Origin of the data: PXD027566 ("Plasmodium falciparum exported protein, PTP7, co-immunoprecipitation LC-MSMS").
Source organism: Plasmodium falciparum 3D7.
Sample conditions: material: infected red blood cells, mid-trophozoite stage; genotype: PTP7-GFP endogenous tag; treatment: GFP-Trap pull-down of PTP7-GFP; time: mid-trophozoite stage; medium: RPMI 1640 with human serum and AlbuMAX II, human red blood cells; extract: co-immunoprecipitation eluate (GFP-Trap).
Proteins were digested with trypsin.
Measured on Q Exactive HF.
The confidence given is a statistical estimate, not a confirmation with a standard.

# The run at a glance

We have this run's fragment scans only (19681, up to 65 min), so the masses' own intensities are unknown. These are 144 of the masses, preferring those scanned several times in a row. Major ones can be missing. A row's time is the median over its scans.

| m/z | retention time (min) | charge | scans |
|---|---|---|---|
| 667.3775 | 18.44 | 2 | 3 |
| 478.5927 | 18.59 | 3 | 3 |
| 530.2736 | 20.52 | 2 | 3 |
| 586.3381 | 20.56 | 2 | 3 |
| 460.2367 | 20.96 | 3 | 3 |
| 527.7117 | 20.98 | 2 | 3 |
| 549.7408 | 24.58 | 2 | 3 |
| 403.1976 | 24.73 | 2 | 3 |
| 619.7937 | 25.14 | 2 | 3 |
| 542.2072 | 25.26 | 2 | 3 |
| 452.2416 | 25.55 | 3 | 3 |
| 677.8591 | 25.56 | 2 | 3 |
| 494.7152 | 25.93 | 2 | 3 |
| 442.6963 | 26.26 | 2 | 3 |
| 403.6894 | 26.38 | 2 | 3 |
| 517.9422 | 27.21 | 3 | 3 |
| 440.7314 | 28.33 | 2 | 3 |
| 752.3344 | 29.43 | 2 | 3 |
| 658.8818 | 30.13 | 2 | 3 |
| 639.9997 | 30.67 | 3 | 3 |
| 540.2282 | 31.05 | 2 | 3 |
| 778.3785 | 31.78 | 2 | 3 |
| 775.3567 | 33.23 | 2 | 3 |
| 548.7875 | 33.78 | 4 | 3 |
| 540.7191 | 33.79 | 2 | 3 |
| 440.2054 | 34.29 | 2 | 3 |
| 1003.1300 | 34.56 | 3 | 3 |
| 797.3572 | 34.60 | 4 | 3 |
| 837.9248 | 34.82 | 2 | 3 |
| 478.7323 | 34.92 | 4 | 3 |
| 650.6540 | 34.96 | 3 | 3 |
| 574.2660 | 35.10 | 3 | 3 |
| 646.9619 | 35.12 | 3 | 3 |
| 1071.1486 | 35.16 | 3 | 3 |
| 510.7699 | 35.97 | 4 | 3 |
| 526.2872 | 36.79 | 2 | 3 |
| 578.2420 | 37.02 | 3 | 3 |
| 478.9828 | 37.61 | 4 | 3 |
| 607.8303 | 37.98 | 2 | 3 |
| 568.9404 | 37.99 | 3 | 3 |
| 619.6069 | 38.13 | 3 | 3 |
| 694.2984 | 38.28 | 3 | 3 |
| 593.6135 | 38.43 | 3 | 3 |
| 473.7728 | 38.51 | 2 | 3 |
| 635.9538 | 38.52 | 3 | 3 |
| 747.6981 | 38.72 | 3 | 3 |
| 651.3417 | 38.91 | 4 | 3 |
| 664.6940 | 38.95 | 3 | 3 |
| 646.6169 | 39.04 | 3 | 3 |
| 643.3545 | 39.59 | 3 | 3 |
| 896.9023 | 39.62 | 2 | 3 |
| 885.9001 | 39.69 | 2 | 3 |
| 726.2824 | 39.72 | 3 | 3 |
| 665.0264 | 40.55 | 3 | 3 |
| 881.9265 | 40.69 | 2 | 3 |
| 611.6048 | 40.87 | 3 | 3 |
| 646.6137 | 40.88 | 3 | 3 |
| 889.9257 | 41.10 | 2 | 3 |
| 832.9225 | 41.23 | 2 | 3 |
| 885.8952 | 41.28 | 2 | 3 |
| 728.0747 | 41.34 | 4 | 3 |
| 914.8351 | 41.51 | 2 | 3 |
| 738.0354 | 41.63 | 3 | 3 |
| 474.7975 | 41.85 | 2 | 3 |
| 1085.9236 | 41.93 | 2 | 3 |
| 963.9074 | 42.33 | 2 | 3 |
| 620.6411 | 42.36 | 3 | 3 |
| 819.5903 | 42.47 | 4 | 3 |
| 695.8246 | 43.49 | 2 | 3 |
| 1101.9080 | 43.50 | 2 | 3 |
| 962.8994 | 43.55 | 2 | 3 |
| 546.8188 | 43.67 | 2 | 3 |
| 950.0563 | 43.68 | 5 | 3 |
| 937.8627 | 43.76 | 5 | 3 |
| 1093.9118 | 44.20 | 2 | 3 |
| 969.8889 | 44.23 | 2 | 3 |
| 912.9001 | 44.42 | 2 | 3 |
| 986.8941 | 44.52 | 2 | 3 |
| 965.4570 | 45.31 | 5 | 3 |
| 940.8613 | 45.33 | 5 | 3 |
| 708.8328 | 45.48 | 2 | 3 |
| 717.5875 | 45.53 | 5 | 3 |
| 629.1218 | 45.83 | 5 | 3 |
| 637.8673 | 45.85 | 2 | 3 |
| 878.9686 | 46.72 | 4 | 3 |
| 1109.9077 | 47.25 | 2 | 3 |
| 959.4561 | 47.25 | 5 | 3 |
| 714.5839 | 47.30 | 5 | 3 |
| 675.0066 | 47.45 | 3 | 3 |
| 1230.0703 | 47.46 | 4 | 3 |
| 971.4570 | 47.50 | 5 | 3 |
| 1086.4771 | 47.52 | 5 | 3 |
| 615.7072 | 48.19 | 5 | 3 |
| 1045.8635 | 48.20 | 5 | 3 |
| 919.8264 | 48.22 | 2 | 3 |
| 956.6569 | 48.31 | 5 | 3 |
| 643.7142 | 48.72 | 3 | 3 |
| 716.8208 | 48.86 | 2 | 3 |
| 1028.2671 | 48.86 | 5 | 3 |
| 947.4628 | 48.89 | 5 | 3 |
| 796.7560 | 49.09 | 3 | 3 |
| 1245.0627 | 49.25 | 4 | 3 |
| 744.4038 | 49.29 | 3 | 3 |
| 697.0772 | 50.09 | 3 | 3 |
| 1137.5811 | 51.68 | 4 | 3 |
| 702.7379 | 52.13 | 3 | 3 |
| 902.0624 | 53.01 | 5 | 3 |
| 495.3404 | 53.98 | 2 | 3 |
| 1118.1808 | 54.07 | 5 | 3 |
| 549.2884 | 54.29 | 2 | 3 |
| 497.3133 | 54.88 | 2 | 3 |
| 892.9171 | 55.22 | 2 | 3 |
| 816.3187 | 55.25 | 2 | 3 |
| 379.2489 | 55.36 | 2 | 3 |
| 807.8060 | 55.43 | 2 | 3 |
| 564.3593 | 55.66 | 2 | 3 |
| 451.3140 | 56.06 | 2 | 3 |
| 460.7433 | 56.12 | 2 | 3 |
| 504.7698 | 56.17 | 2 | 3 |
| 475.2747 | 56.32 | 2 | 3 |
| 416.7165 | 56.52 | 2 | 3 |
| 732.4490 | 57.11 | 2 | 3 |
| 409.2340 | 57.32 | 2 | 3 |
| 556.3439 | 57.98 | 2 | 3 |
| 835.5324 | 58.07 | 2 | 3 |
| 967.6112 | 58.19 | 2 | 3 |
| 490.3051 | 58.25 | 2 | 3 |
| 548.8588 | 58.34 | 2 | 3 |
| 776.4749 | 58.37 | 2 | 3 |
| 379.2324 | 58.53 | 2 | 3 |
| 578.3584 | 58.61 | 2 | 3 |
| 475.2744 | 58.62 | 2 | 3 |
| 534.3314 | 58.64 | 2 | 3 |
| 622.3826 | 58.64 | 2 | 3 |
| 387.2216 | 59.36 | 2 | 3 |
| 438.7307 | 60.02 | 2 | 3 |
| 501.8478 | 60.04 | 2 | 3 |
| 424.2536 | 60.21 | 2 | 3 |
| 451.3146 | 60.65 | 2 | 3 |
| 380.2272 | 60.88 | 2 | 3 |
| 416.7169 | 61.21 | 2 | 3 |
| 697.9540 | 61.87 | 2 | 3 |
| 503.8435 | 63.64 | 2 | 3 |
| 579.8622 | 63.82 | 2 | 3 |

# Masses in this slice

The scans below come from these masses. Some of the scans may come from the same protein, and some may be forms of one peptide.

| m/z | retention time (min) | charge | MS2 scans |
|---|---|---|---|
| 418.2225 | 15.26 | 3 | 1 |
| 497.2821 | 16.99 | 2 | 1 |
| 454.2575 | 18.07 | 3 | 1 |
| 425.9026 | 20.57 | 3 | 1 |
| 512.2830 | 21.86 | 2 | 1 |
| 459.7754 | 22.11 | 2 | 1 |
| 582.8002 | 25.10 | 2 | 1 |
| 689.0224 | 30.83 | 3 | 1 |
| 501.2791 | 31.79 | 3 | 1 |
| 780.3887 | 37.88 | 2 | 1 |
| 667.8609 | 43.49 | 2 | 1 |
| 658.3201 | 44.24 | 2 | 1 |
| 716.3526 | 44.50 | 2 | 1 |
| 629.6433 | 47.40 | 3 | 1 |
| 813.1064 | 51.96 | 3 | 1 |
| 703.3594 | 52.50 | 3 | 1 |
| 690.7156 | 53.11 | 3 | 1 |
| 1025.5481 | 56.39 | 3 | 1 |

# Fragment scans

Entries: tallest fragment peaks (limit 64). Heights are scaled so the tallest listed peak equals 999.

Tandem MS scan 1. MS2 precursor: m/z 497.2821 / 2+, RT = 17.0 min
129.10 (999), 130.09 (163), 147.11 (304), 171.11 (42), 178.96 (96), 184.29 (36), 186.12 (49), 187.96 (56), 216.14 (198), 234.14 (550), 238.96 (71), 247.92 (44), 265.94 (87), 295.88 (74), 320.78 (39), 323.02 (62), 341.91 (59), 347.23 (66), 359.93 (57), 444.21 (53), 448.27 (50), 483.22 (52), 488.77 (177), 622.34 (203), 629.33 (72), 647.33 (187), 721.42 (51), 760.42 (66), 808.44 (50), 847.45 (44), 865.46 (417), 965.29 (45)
Call: KGSVSSTISK - 99%
Peak annotations:
129.10 y1-H2O
130.09 y1-NH3
147.11 y1
186.12 b2
216.14 y2-H2O
234.14 y2
347.23 y3
448.27 y4
488.77 p-NH3++
622.34 y6
629.33 b7-H2O
647.33 b7
721.42 y7
760.42 b8
808.44 y8
847.45 b9
865.46 y9

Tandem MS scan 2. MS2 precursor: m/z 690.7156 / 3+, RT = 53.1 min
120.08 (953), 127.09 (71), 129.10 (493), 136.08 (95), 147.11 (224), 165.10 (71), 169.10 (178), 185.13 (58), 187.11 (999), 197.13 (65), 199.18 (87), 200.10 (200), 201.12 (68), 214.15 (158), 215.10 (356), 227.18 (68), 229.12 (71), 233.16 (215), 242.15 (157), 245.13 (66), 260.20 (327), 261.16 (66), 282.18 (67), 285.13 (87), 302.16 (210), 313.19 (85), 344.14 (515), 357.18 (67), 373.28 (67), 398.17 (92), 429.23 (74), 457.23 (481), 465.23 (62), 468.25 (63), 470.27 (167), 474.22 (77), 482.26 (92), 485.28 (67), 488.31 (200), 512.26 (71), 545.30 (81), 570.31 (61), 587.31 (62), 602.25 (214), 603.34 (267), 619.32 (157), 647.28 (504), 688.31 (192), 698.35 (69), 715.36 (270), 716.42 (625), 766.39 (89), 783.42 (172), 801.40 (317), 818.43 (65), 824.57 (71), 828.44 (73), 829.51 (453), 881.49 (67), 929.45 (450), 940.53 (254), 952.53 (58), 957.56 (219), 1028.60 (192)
Call: DVTEKDIQLAQIIDDILK - 99%
Peak annotations:
129.10 y1-H2O
147.11 y1
185.13 int. LA
187.11 a2
199.18 int. II-CO
200.10 int. AQ
201.12 int. VT
214.15 int. IQ-CO
215.10 b2
227.18 int. II
229.12 int. DI
242.15 int. IQ
260.20 y2
313.19 int. QLA
344.14 int. IDD
357.18 int. DIQ
373.28 y3
457.23 int. IIDD
465.23 b8++
470.27 y8-H2O++
474.22 int. TEKD
488.31 y4
603.34 y5
688.31 b6
716.42 y6
783.42 b14-NH3++
801.40 b7
829.51 y7
929.45 b8
940.53 y8-NH3
957.56 y8
1028.60 y9

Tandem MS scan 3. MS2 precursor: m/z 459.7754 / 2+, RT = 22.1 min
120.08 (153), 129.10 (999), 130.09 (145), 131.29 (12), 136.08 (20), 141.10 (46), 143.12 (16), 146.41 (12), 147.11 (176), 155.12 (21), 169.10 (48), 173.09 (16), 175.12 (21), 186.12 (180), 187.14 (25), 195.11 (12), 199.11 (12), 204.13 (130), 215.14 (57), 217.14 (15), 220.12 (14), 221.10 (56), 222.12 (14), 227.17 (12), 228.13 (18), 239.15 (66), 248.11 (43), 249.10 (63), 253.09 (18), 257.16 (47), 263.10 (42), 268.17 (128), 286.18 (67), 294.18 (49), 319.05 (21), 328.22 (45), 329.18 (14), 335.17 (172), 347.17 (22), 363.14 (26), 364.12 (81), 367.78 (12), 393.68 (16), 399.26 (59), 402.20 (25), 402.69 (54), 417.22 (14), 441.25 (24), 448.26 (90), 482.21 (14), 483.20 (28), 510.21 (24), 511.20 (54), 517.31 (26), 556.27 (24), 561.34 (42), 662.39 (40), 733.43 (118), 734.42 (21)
Call: GKATILMGK - 99%
Peak annotations:
129.10 y1-H2O
130.09 y1-NH3
147.11 y1
169.10 b2-NH3
186.12 b2
204.13 y2
239.15 b3-H2O
257.16 b3
268.17 int. ATI-H2O
286.18 int. ATI
328.22 int. TIL
335.17 y3
399.26 int. ATIL
448.26 y4
561.34 y5
662.39 y6
733.43 y7

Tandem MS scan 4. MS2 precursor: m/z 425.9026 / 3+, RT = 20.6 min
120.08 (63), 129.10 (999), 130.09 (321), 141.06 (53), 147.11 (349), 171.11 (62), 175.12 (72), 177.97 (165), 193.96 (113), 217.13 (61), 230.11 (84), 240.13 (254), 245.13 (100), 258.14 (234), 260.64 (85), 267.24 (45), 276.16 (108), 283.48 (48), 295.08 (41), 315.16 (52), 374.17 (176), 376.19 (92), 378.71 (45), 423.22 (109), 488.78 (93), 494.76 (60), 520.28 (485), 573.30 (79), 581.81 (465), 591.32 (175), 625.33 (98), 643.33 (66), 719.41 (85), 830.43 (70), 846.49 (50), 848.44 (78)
Call: LGEKEKAPFEK - 99%
Peak annotations:
120.08 imm(F)
129.10 y1-H2O
130.09 y1-NH3
147.11 y1
171.11 b2
217.13 int. PF-CO
245.13 int. PF
258.14 y2-H2O
260.64 y4++
276.16 y2
315.16 int. GEK
374.17 int. PFE
378.71 b7++
423.22 y3
488.78 y8++
520.28 y4
573.30 y5-H2O
581.81 y10++
591.32 y5
719.41 y6
830.43 y7-H2O

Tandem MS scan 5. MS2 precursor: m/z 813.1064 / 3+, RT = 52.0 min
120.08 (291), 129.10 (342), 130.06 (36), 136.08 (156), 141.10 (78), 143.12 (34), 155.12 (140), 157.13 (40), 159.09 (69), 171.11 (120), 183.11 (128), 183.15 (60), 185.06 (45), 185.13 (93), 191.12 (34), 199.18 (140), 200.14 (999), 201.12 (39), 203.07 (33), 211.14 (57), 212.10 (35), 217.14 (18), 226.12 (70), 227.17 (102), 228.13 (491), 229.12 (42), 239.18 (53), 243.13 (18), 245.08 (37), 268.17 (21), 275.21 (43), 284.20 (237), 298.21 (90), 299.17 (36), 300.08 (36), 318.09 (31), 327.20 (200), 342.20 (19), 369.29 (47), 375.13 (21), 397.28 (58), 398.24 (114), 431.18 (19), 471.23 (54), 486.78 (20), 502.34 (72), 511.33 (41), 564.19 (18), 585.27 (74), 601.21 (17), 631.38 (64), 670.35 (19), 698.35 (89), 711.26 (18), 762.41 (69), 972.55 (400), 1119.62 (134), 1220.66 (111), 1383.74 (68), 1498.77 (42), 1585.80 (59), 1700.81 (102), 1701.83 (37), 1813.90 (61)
Call: NIVALIIDSDYTFPLMENIKK - 99%
Peak annotations:
120.08 imm(F)
129.10 y1-H2O
136.08 imm(Y)
143.12 int. VA-CO
157.13 int. AL-CO
171.11 int. VA
183.15 int. PL-CO
185.06 int. DS-H2O
185.13 int. AL
199.18 int. LI-CO
200.14 a2
201.12 int. ID-CO
203.07 int. DS
211.14 int. PL
227.17 int. LI
228.13 b2
229.12 int. ID
275.21 y2
284.20 int. IVA
298.21 int. ALI
300.08 int. DSD-H2O
318.09 int. DSD
327.20 b3
342.20 int. IID
375.13 int. MEN
397.28 int. IVAL
398.24 b4
431.18 int. IDSD
471.23 int. PLME
486.78 y8++
502.34 y4
511.33 b5
585.27 int. PLMEN
631.38 y5
698.35 int. PLMENI
762.41 y6
972.55 y8
1119.62 y9
1220.66 y10
1383.74 y11
1498.77 y12
1585.80 y13
1700.81 y14
1813.90 y15

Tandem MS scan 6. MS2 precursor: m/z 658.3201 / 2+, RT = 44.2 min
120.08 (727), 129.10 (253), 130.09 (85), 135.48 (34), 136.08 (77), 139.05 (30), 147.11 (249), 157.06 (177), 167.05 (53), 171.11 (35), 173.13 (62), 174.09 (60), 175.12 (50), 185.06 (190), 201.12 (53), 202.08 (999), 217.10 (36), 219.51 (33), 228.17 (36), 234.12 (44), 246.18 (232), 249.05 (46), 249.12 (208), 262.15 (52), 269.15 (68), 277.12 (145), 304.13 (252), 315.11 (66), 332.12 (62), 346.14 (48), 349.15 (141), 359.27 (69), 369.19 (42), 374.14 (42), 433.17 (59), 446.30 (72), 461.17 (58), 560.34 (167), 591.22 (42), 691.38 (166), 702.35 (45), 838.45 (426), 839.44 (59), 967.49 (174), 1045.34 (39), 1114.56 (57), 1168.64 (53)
Call: SNFEFMNSLVK - 99%
Peak annotations:
120.08 imm(F)
129.10 y1-H2O
130.09 y1-NH3
147.11 y1
173.13 int. SL-CO
174.09 a2
185.06 b2-NH3
201.12 int. SL
202.08 b2
228.17 y2-H2O
246.18 y2
249.12 int. FE-CO
277.12 int. FE
332.12 b3-NH3
349.15 b3
359.27 y3
446.30 y4
461.17 b4-NH3
560.34 y5
691.38 y6
838.45 y7
967.49 y8
1114.56 y9

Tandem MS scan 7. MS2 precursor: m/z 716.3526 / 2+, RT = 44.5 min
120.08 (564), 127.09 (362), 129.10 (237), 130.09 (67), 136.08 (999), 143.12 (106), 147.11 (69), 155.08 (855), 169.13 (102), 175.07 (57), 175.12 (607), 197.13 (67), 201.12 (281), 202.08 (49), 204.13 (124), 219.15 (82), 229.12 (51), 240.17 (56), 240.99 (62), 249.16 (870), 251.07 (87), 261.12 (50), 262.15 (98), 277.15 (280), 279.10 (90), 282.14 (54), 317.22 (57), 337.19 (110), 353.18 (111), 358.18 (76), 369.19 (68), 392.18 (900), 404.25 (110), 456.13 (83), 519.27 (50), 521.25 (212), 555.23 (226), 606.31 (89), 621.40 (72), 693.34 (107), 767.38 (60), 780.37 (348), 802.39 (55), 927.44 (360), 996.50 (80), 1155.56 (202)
Call: LYDIFSSSDSIGK - 99%
Peak annotations:
120.08 imm(F)
129.10 y1-H2O
130.09 y1-NH3
136.08 imm(Y)
147.11 y1
175.07 int. SS
201.12 int. SI
204.13 y2
229.12 int. DI
249.16 a2
277.15 b2
279.10 int. YD
317.22 y3
392.18 b3
404.25 y4
519.27 y5
606.31 y6
693.34 y7
780.37 y8
927.44 y9
1155.56 y11

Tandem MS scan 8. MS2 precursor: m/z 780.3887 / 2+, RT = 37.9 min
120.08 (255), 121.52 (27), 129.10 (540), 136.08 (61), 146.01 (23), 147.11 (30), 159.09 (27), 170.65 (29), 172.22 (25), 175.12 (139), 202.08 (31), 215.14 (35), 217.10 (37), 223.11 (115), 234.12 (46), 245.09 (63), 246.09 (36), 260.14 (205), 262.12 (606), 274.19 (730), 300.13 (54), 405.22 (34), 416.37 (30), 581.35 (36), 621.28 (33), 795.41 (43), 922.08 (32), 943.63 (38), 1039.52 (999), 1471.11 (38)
Call: FNMKPFSYGVDVR - 90%
Peak annotations:
120.08 imm(F)
136.08 imm(Y)
175.12 y1
234.12 a2
245.09 b2-NH3
246.09 int. NM
260.14 int. MK
262.12 b2
274.19 y2
795.41 y7
1039.52 y9

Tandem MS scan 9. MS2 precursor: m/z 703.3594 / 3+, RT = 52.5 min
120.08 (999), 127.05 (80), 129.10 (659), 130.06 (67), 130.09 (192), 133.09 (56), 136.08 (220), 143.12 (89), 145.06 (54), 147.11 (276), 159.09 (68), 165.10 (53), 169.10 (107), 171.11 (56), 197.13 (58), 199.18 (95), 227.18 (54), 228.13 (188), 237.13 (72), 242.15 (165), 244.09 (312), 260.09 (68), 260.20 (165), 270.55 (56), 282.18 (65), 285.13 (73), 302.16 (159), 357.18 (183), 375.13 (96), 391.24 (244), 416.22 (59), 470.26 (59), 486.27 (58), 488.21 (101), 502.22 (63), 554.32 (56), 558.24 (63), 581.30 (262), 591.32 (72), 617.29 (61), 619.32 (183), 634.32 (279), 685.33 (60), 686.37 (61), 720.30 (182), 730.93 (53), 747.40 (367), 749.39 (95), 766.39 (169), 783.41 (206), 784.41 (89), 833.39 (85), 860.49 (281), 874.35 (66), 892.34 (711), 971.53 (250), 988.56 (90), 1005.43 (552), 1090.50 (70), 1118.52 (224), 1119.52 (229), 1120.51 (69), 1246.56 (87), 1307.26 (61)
Call: GDSMTREDLLQLLNEMLK isolated at M+2 - 99%
Peak annotations:
129.10 y1-H2O
130.09 y1-NH3
145.06 a2
147.11 y1
260.09 b3
260.20 y2
357.18 int. LNE
375.13 int. NEM
391.24 y3
470.26 int. DLLQ
488.21 int. LNEM
617.29 y5-NH3
634.32 y5
747.40 y6
860.49 y7
892.34 b8
971.53 y8-NH3
1005.43 b9
1118.52 b10
1119.52 b10 isotope
1246.56 b11

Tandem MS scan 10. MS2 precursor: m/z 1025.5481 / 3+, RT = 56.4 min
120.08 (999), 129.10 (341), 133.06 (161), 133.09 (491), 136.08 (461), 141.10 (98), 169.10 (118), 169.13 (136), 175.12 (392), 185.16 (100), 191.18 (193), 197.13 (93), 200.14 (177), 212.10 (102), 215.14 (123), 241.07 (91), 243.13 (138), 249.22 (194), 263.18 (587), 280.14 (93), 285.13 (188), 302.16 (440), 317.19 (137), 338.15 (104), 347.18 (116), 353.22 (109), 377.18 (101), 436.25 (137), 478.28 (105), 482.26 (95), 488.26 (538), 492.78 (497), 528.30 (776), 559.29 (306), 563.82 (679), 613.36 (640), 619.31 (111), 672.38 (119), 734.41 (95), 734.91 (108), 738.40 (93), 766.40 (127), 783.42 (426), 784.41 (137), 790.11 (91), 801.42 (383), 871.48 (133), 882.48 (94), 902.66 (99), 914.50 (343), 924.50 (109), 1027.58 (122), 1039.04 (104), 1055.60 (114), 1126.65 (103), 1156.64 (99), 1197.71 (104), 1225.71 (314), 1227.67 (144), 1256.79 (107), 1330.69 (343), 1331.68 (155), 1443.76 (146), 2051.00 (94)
Call: RVGAGAPVYLAAVLEYLCAEILELAGNAAR isolated at M+1 - 90%
Peak annotations:
120.08 b2-NH3++
136.08 imm(Y)
141.10 int. AP-CO
169.10 int. AP
169.13 int. PV-CO
175.12 y1
197.13 int. PV
215.14 int. LE-CO
243.13 int. LE
317.19 y3
436.25 b9++
488.26 y5
492.78 b10++
528.30 b11++
559.29 y6
563.82 b12++
613.36 b13++
672.38 y7
734.41 b15++
734.91 b15++ isotope
783.42 y8-H2O
784.41 y8-NH3
801.42 y8
871.48 b9
914.50 y9
1027.58 y10
1055.60 b11
1126.65 b12
1156.64 y11
1197.71 a13
1225.71 b13
1227.67 y12
1330.69 y13
1443.76 y14

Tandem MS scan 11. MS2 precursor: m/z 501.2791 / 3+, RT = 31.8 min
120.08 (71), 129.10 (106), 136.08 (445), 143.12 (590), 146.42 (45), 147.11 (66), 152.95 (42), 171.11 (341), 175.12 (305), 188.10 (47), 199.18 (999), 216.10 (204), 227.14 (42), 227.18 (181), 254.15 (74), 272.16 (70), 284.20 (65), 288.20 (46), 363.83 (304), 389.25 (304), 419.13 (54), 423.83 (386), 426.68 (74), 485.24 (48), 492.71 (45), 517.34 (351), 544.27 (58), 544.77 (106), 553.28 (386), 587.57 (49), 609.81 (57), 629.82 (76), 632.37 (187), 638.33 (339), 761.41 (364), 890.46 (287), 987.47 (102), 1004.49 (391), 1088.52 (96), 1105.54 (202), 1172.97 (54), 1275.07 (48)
Call: LLGLTNEEDKTIR - 99%
Peak annotations:
143.12 int. LG-CO
171.11 int. LG
175.12 y1
188.10 int. TN-CO
199.18 a2
216.10 int. TN
227.18 b2
254.15 int. GLT-H2O
272.16 int. GLT
284.20 b3
288.20 y2
389.25 y3
517.34 y4
544.27 y9-H2O++
544.77 y9-NH3++
553.28 y9++
609.81 y10++
629.82 y11-NH3++
632.37 y5
638.33 y11++
761.41 y6
890.46 y7
987.47 y8-NH3
1004.49 y8
1088.52 y9-NH3
1105.54 y9

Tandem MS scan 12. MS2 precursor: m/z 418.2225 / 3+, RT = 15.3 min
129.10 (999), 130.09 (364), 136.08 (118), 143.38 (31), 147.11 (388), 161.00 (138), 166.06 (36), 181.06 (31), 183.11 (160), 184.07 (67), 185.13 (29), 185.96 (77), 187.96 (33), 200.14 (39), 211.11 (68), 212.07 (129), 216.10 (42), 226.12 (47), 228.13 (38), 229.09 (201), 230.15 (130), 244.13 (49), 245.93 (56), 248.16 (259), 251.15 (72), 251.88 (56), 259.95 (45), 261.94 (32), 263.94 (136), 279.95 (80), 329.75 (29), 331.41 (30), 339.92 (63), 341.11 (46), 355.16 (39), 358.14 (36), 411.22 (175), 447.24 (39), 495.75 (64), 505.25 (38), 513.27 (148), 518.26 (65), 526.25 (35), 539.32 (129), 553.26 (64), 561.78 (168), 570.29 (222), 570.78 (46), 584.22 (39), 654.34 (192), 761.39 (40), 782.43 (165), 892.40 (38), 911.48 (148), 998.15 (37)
Call: LNNEKDKYTK - 99%
Peak annotations:
129.10 y1-H2O
130.09 y1-NH3
136.08 imm(Y)
147.11 y1
200.14 a2
211.11 b2-NH3
228.13 b2
229.09 int. NN
230.15 y2-H2O
244.13 int. KD
248.16 y2
358.14 int. NNE
411.22 y3
447.24 y7-H2O++
513.27 y8++
539.32 y4
561.78 y9-NH3++
570.29 y9++
654.34 y5
782.43 y6
911.48 y7

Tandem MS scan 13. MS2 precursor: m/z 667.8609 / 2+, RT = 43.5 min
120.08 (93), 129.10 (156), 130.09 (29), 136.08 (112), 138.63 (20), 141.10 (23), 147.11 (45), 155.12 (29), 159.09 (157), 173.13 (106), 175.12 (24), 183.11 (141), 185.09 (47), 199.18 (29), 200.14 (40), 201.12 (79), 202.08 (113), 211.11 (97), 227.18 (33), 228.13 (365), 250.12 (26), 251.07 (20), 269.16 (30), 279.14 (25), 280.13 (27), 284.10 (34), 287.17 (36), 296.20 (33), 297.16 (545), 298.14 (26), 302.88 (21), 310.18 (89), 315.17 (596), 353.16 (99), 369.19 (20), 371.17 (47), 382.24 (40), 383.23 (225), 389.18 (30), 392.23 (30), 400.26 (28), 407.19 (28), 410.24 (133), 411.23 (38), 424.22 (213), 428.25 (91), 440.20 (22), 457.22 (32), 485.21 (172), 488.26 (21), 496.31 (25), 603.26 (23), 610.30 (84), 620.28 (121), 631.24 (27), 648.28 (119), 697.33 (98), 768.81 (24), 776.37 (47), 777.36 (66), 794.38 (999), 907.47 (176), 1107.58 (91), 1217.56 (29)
Call: INSLIPSWNYK - 99%
Peak annotations:
129.10 y1-H2O
130.09 y1-NH3
136.08 imm(Y)
147.11 y1
159.09 imm(W)
173.13 int. SL-CO
183.11 int. SL-H2O
185.09 int. PS
199.18 int. LI-CO
200.14 a2
201.12 int. SL
202.08 int. NS
211.11 b2-NH3
227.18 int. LI
228.13 b2
287.17 a3
297.16 b3-H2O
298.14 b3-NH3
310.18 y2
315.17 b3
353.16 int. PSW-H2O
371.17 int. PSW
389.18 y6-NH3++
400.26 a4
407.19 y3-NH3
410.24 b4-H2O
411.23 b4-NH3
424.22 y3
428.25 b4
485.21 int. PSWN
610.30 y4
648.28 int. PSWNY
697.33 y5
776.37 y6-H2O
777.36 y6-NH3
794.38 y6
907.47 y7
1107.58 y9

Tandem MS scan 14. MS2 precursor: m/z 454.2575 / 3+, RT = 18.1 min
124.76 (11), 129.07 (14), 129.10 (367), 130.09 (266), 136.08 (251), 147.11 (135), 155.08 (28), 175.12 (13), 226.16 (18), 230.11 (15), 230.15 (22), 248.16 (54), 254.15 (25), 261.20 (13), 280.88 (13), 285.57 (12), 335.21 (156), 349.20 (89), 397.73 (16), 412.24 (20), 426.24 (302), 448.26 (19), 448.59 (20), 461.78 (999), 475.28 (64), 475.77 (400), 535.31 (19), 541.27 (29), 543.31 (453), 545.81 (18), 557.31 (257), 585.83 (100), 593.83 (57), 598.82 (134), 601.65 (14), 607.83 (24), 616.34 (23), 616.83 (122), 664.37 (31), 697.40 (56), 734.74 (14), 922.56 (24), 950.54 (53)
Call: unassigned

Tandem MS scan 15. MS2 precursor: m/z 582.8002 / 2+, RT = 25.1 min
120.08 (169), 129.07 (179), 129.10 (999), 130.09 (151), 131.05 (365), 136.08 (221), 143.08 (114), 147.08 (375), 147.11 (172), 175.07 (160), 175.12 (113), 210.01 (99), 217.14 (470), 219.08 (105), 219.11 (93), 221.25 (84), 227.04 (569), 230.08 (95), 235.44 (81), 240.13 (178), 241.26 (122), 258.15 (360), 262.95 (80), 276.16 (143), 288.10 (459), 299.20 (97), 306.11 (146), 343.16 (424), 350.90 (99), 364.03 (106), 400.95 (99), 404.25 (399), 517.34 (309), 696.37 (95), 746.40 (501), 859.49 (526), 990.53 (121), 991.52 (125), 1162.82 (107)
Call: SSMLNDLKEK - 99%
Peak annotations:
129.10 y1-H2O
130.09 y1-NH3
147.08 a2
147.11 y1
175.07 b2
219.08 int. SM
230.08 int. ND
258.15 y2-H2O
276.16 y2
288.10 b3-H2O
306.11 b3
343.16 int. LND
404.25 y3
517.34 y4
746.40 y6
859.49 y7
990.53 y8

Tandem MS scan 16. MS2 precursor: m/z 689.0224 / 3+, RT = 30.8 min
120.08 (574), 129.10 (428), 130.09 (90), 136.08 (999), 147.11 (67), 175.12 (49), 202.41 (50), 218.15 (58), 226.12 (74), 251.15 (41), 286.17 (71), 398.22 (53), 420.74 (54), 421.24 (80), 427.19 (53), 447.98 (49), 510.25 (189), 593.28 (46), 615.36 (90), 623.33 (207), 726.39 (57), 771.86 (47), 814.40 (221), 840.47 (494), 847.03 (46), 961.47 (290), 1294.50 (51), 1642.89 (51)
Call: KPNNTTTGFYTPQFHIAK - 90%
Peak annotations:
120.08 imm(F)
129.10 y1-H2O
130.09 y1-NH3
136.08 imm(Y)
147.11 y1
218.15 y2
226.12 int. PQ
251.15 int. HI
398.22 int. FHI
420.74 y7++
510.25 int. PQFH
615.36 y5
623.33 int. PQFHI
726.39 y6-NH3
814.40 b8
840.47 y7
961.47 b9

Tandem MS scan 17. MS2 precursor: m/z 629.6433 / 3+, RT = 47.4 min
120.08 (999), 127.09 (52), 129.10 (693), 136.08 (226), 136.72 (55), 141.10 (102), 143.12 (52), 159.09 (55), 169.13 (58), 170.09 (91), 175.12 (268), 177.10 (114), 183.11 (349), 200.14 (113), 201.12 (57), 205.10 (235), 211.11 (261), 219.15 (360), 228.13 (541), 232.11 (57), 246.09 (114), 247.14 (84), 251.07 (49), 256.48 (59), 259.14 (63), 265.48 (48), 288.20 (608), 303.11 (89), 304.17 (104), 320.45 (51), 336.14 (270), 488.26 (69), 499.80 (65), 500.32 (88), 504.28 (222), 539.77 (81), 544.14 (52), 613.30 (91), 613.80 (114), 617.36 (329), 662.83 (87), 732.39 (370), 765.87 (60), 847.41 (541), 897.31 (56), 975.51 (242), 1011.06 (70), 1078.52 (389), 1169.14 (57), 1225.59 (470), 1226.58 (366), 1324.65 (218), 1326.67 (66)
Call: LNMGFVFCKDDLSEIR - 99%
Peak annotations:
120.08 imm(F)
175.12 y1
177.10 int. GF-CO
183.11 int. LS-H2O
200.14 a2
201.12 int. LS
205.10 int. GF
211.11 b2-NH3
219.15 int. FV-CO
228.13 b2
232.11 int. CK
246.09 int. NM
247.14 int. FV
288.20 y2
303.11 int. NMG
304.17 int. GFV
336.14 int. MGF
488.26 y8++
504.28 y4
539.77 y9++
613.30 y10++
613.80 y10++ isotope
617.36 y5
662.83 y11++
732.39 y6
847.41 y7
975.51 y8
1078.52 y9
1225.59 y10
1324.65 y11

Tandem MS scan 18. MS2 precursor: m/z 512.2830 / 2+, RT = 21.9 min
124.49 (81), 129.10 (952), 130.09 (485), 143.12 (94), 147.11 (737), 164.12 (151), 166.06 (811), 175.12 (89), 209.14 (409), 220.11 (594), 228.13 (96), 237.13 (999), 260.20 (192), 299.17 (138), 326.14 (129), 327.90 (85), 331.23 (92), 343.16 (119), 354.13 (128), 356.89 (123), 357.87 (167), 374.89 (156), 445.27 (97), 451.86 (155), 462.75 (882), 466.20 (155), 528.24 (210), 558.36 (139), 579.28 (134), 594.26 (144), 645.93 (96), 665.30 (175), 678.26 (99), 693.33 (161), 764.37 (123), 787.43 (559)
Call: VHNDLNALK - 99%
Peak annotations:
129.10 y1-H2O
130.09 y1-NH3
147.11 y1
209.14 a2
228.13 int. LN
237.13 b2
260.20 y2
299.17 int. LNA
331.23 y3
343.16 int. NDL
445.27 y4
462.75 y8++
466.20 b4
558.36 y5
579.28 b5
693.33 b6
764.37 b7
787.43 y7

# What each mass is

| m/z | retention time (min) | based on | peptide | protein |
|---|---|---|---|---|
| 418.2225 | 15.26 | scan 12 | LNNEKDKYTK | ER membrane protein complex subunit 1 (Q8IAU7) |
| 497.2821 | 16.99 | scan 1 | KGSVSSTISK | Peroxiredoxin (Q8IJD0) |
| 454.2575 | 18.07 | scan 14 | not assigned | - |
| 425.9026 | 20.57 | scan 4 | LGEKEKAPFEK | High mobility group protein B1 (Q8I616) |
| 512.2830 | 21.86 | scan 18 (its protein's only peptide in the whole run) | VHNDLNALK | CBP2 (rests on one peptide) |
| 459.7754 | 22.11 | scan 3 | GKATILMGK | 60S acidic ribosomal protein P0 (Q8II61) |
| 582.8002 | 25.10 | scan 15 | SSMLNDLKEK | V-type proton ATPase subunit C (Q8I280) |
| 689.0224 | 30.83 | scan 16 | KPNNTTTGFYTPQFHIAK | ER membrane protein complex subunit 1 (Q8IAU7) |
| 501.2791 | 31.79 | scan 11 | LLGLTNEEDKTIR | Peroxiredoxin (Q8IJD0) |
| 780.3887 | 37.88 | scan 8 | FNMKPFSYGVDVR | 60S acidic ribosomal protein P0 (Q8II61) |
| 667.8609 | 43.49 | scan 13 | INSLIPSWNYK | 4a-hydroxytetrahydrobiopterin dehydratase (C6S3E6) |
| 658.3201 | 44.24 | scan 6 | SNFEFMNSLVK | ER membrane protein complex subunit 1 (Q8IAU7) |
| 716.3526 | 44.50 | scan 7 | LYDIFSSSDSIGK | V-type proton ATPase subunit C (Q8I280) |
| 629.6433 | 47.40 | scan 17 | LNMGFVFCKDDLSEIR | 60S acidic ribosomal protein P0 (Q8II61) |
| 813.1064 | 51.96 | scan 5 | NIVALIIDSDYTFPLMENIKK | 60S acidic ribosomal protein P0 (Q8II61) |
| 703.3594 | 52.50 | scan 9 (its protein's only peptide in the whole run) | GDSMTREDLLQLLNEMLK isolated at M+2 | Uncharacterized protein (Q8IIU5) (rests on one peptide) |
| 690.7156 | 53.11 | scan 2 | DVTEKDIQLAQIIDDILK | 4a-hydroxytetrahydrobiopterin dehydratase (C6S3E6) |
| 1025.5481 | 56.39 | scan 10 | RVGAGAPVYLAAVLEYLCAEILELAGNAAR isolated at M+1 | Histone H2A (P40282) |

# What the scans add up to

- Scans 1 and 11: 2 peptides of Peroxiredoxin (PF3D7_1027300, Q8IJD0). These scans cover residues 112-124 and 224-233 of its 393 residues.
- Scans 2 and 13: 2 peptides of 4a-hydroxytetrahydrobiopterin dehydratase (PF3D7_1108300, C6S3E6). These scans cover residues 9-19 and 78-95 of its 107 residues.
- Scans 3, 5, 8 and 17: 4 peptides of 60S acidic ribosomal protein P0 (PF3D7_1130200, Q8II61). These scans cover residues 49-57, 84-99, 178-190 and 247-267 of its 316 residues.
- Scans 6, 12 and 16: 3 peptides of ER membrane protein complex subunit 1 (PF3D7_0811200, Q8IAU7). These scans cover residues 485-502, 569-578 and 589-599 of its 1133 residues.
- Scans 7 and 15: 2 peptides of V-type proton ATPase subunit C (PF3D7_0106100, Q8I280). These scans cover residues 144-153 and 348-360 of its 383 residues.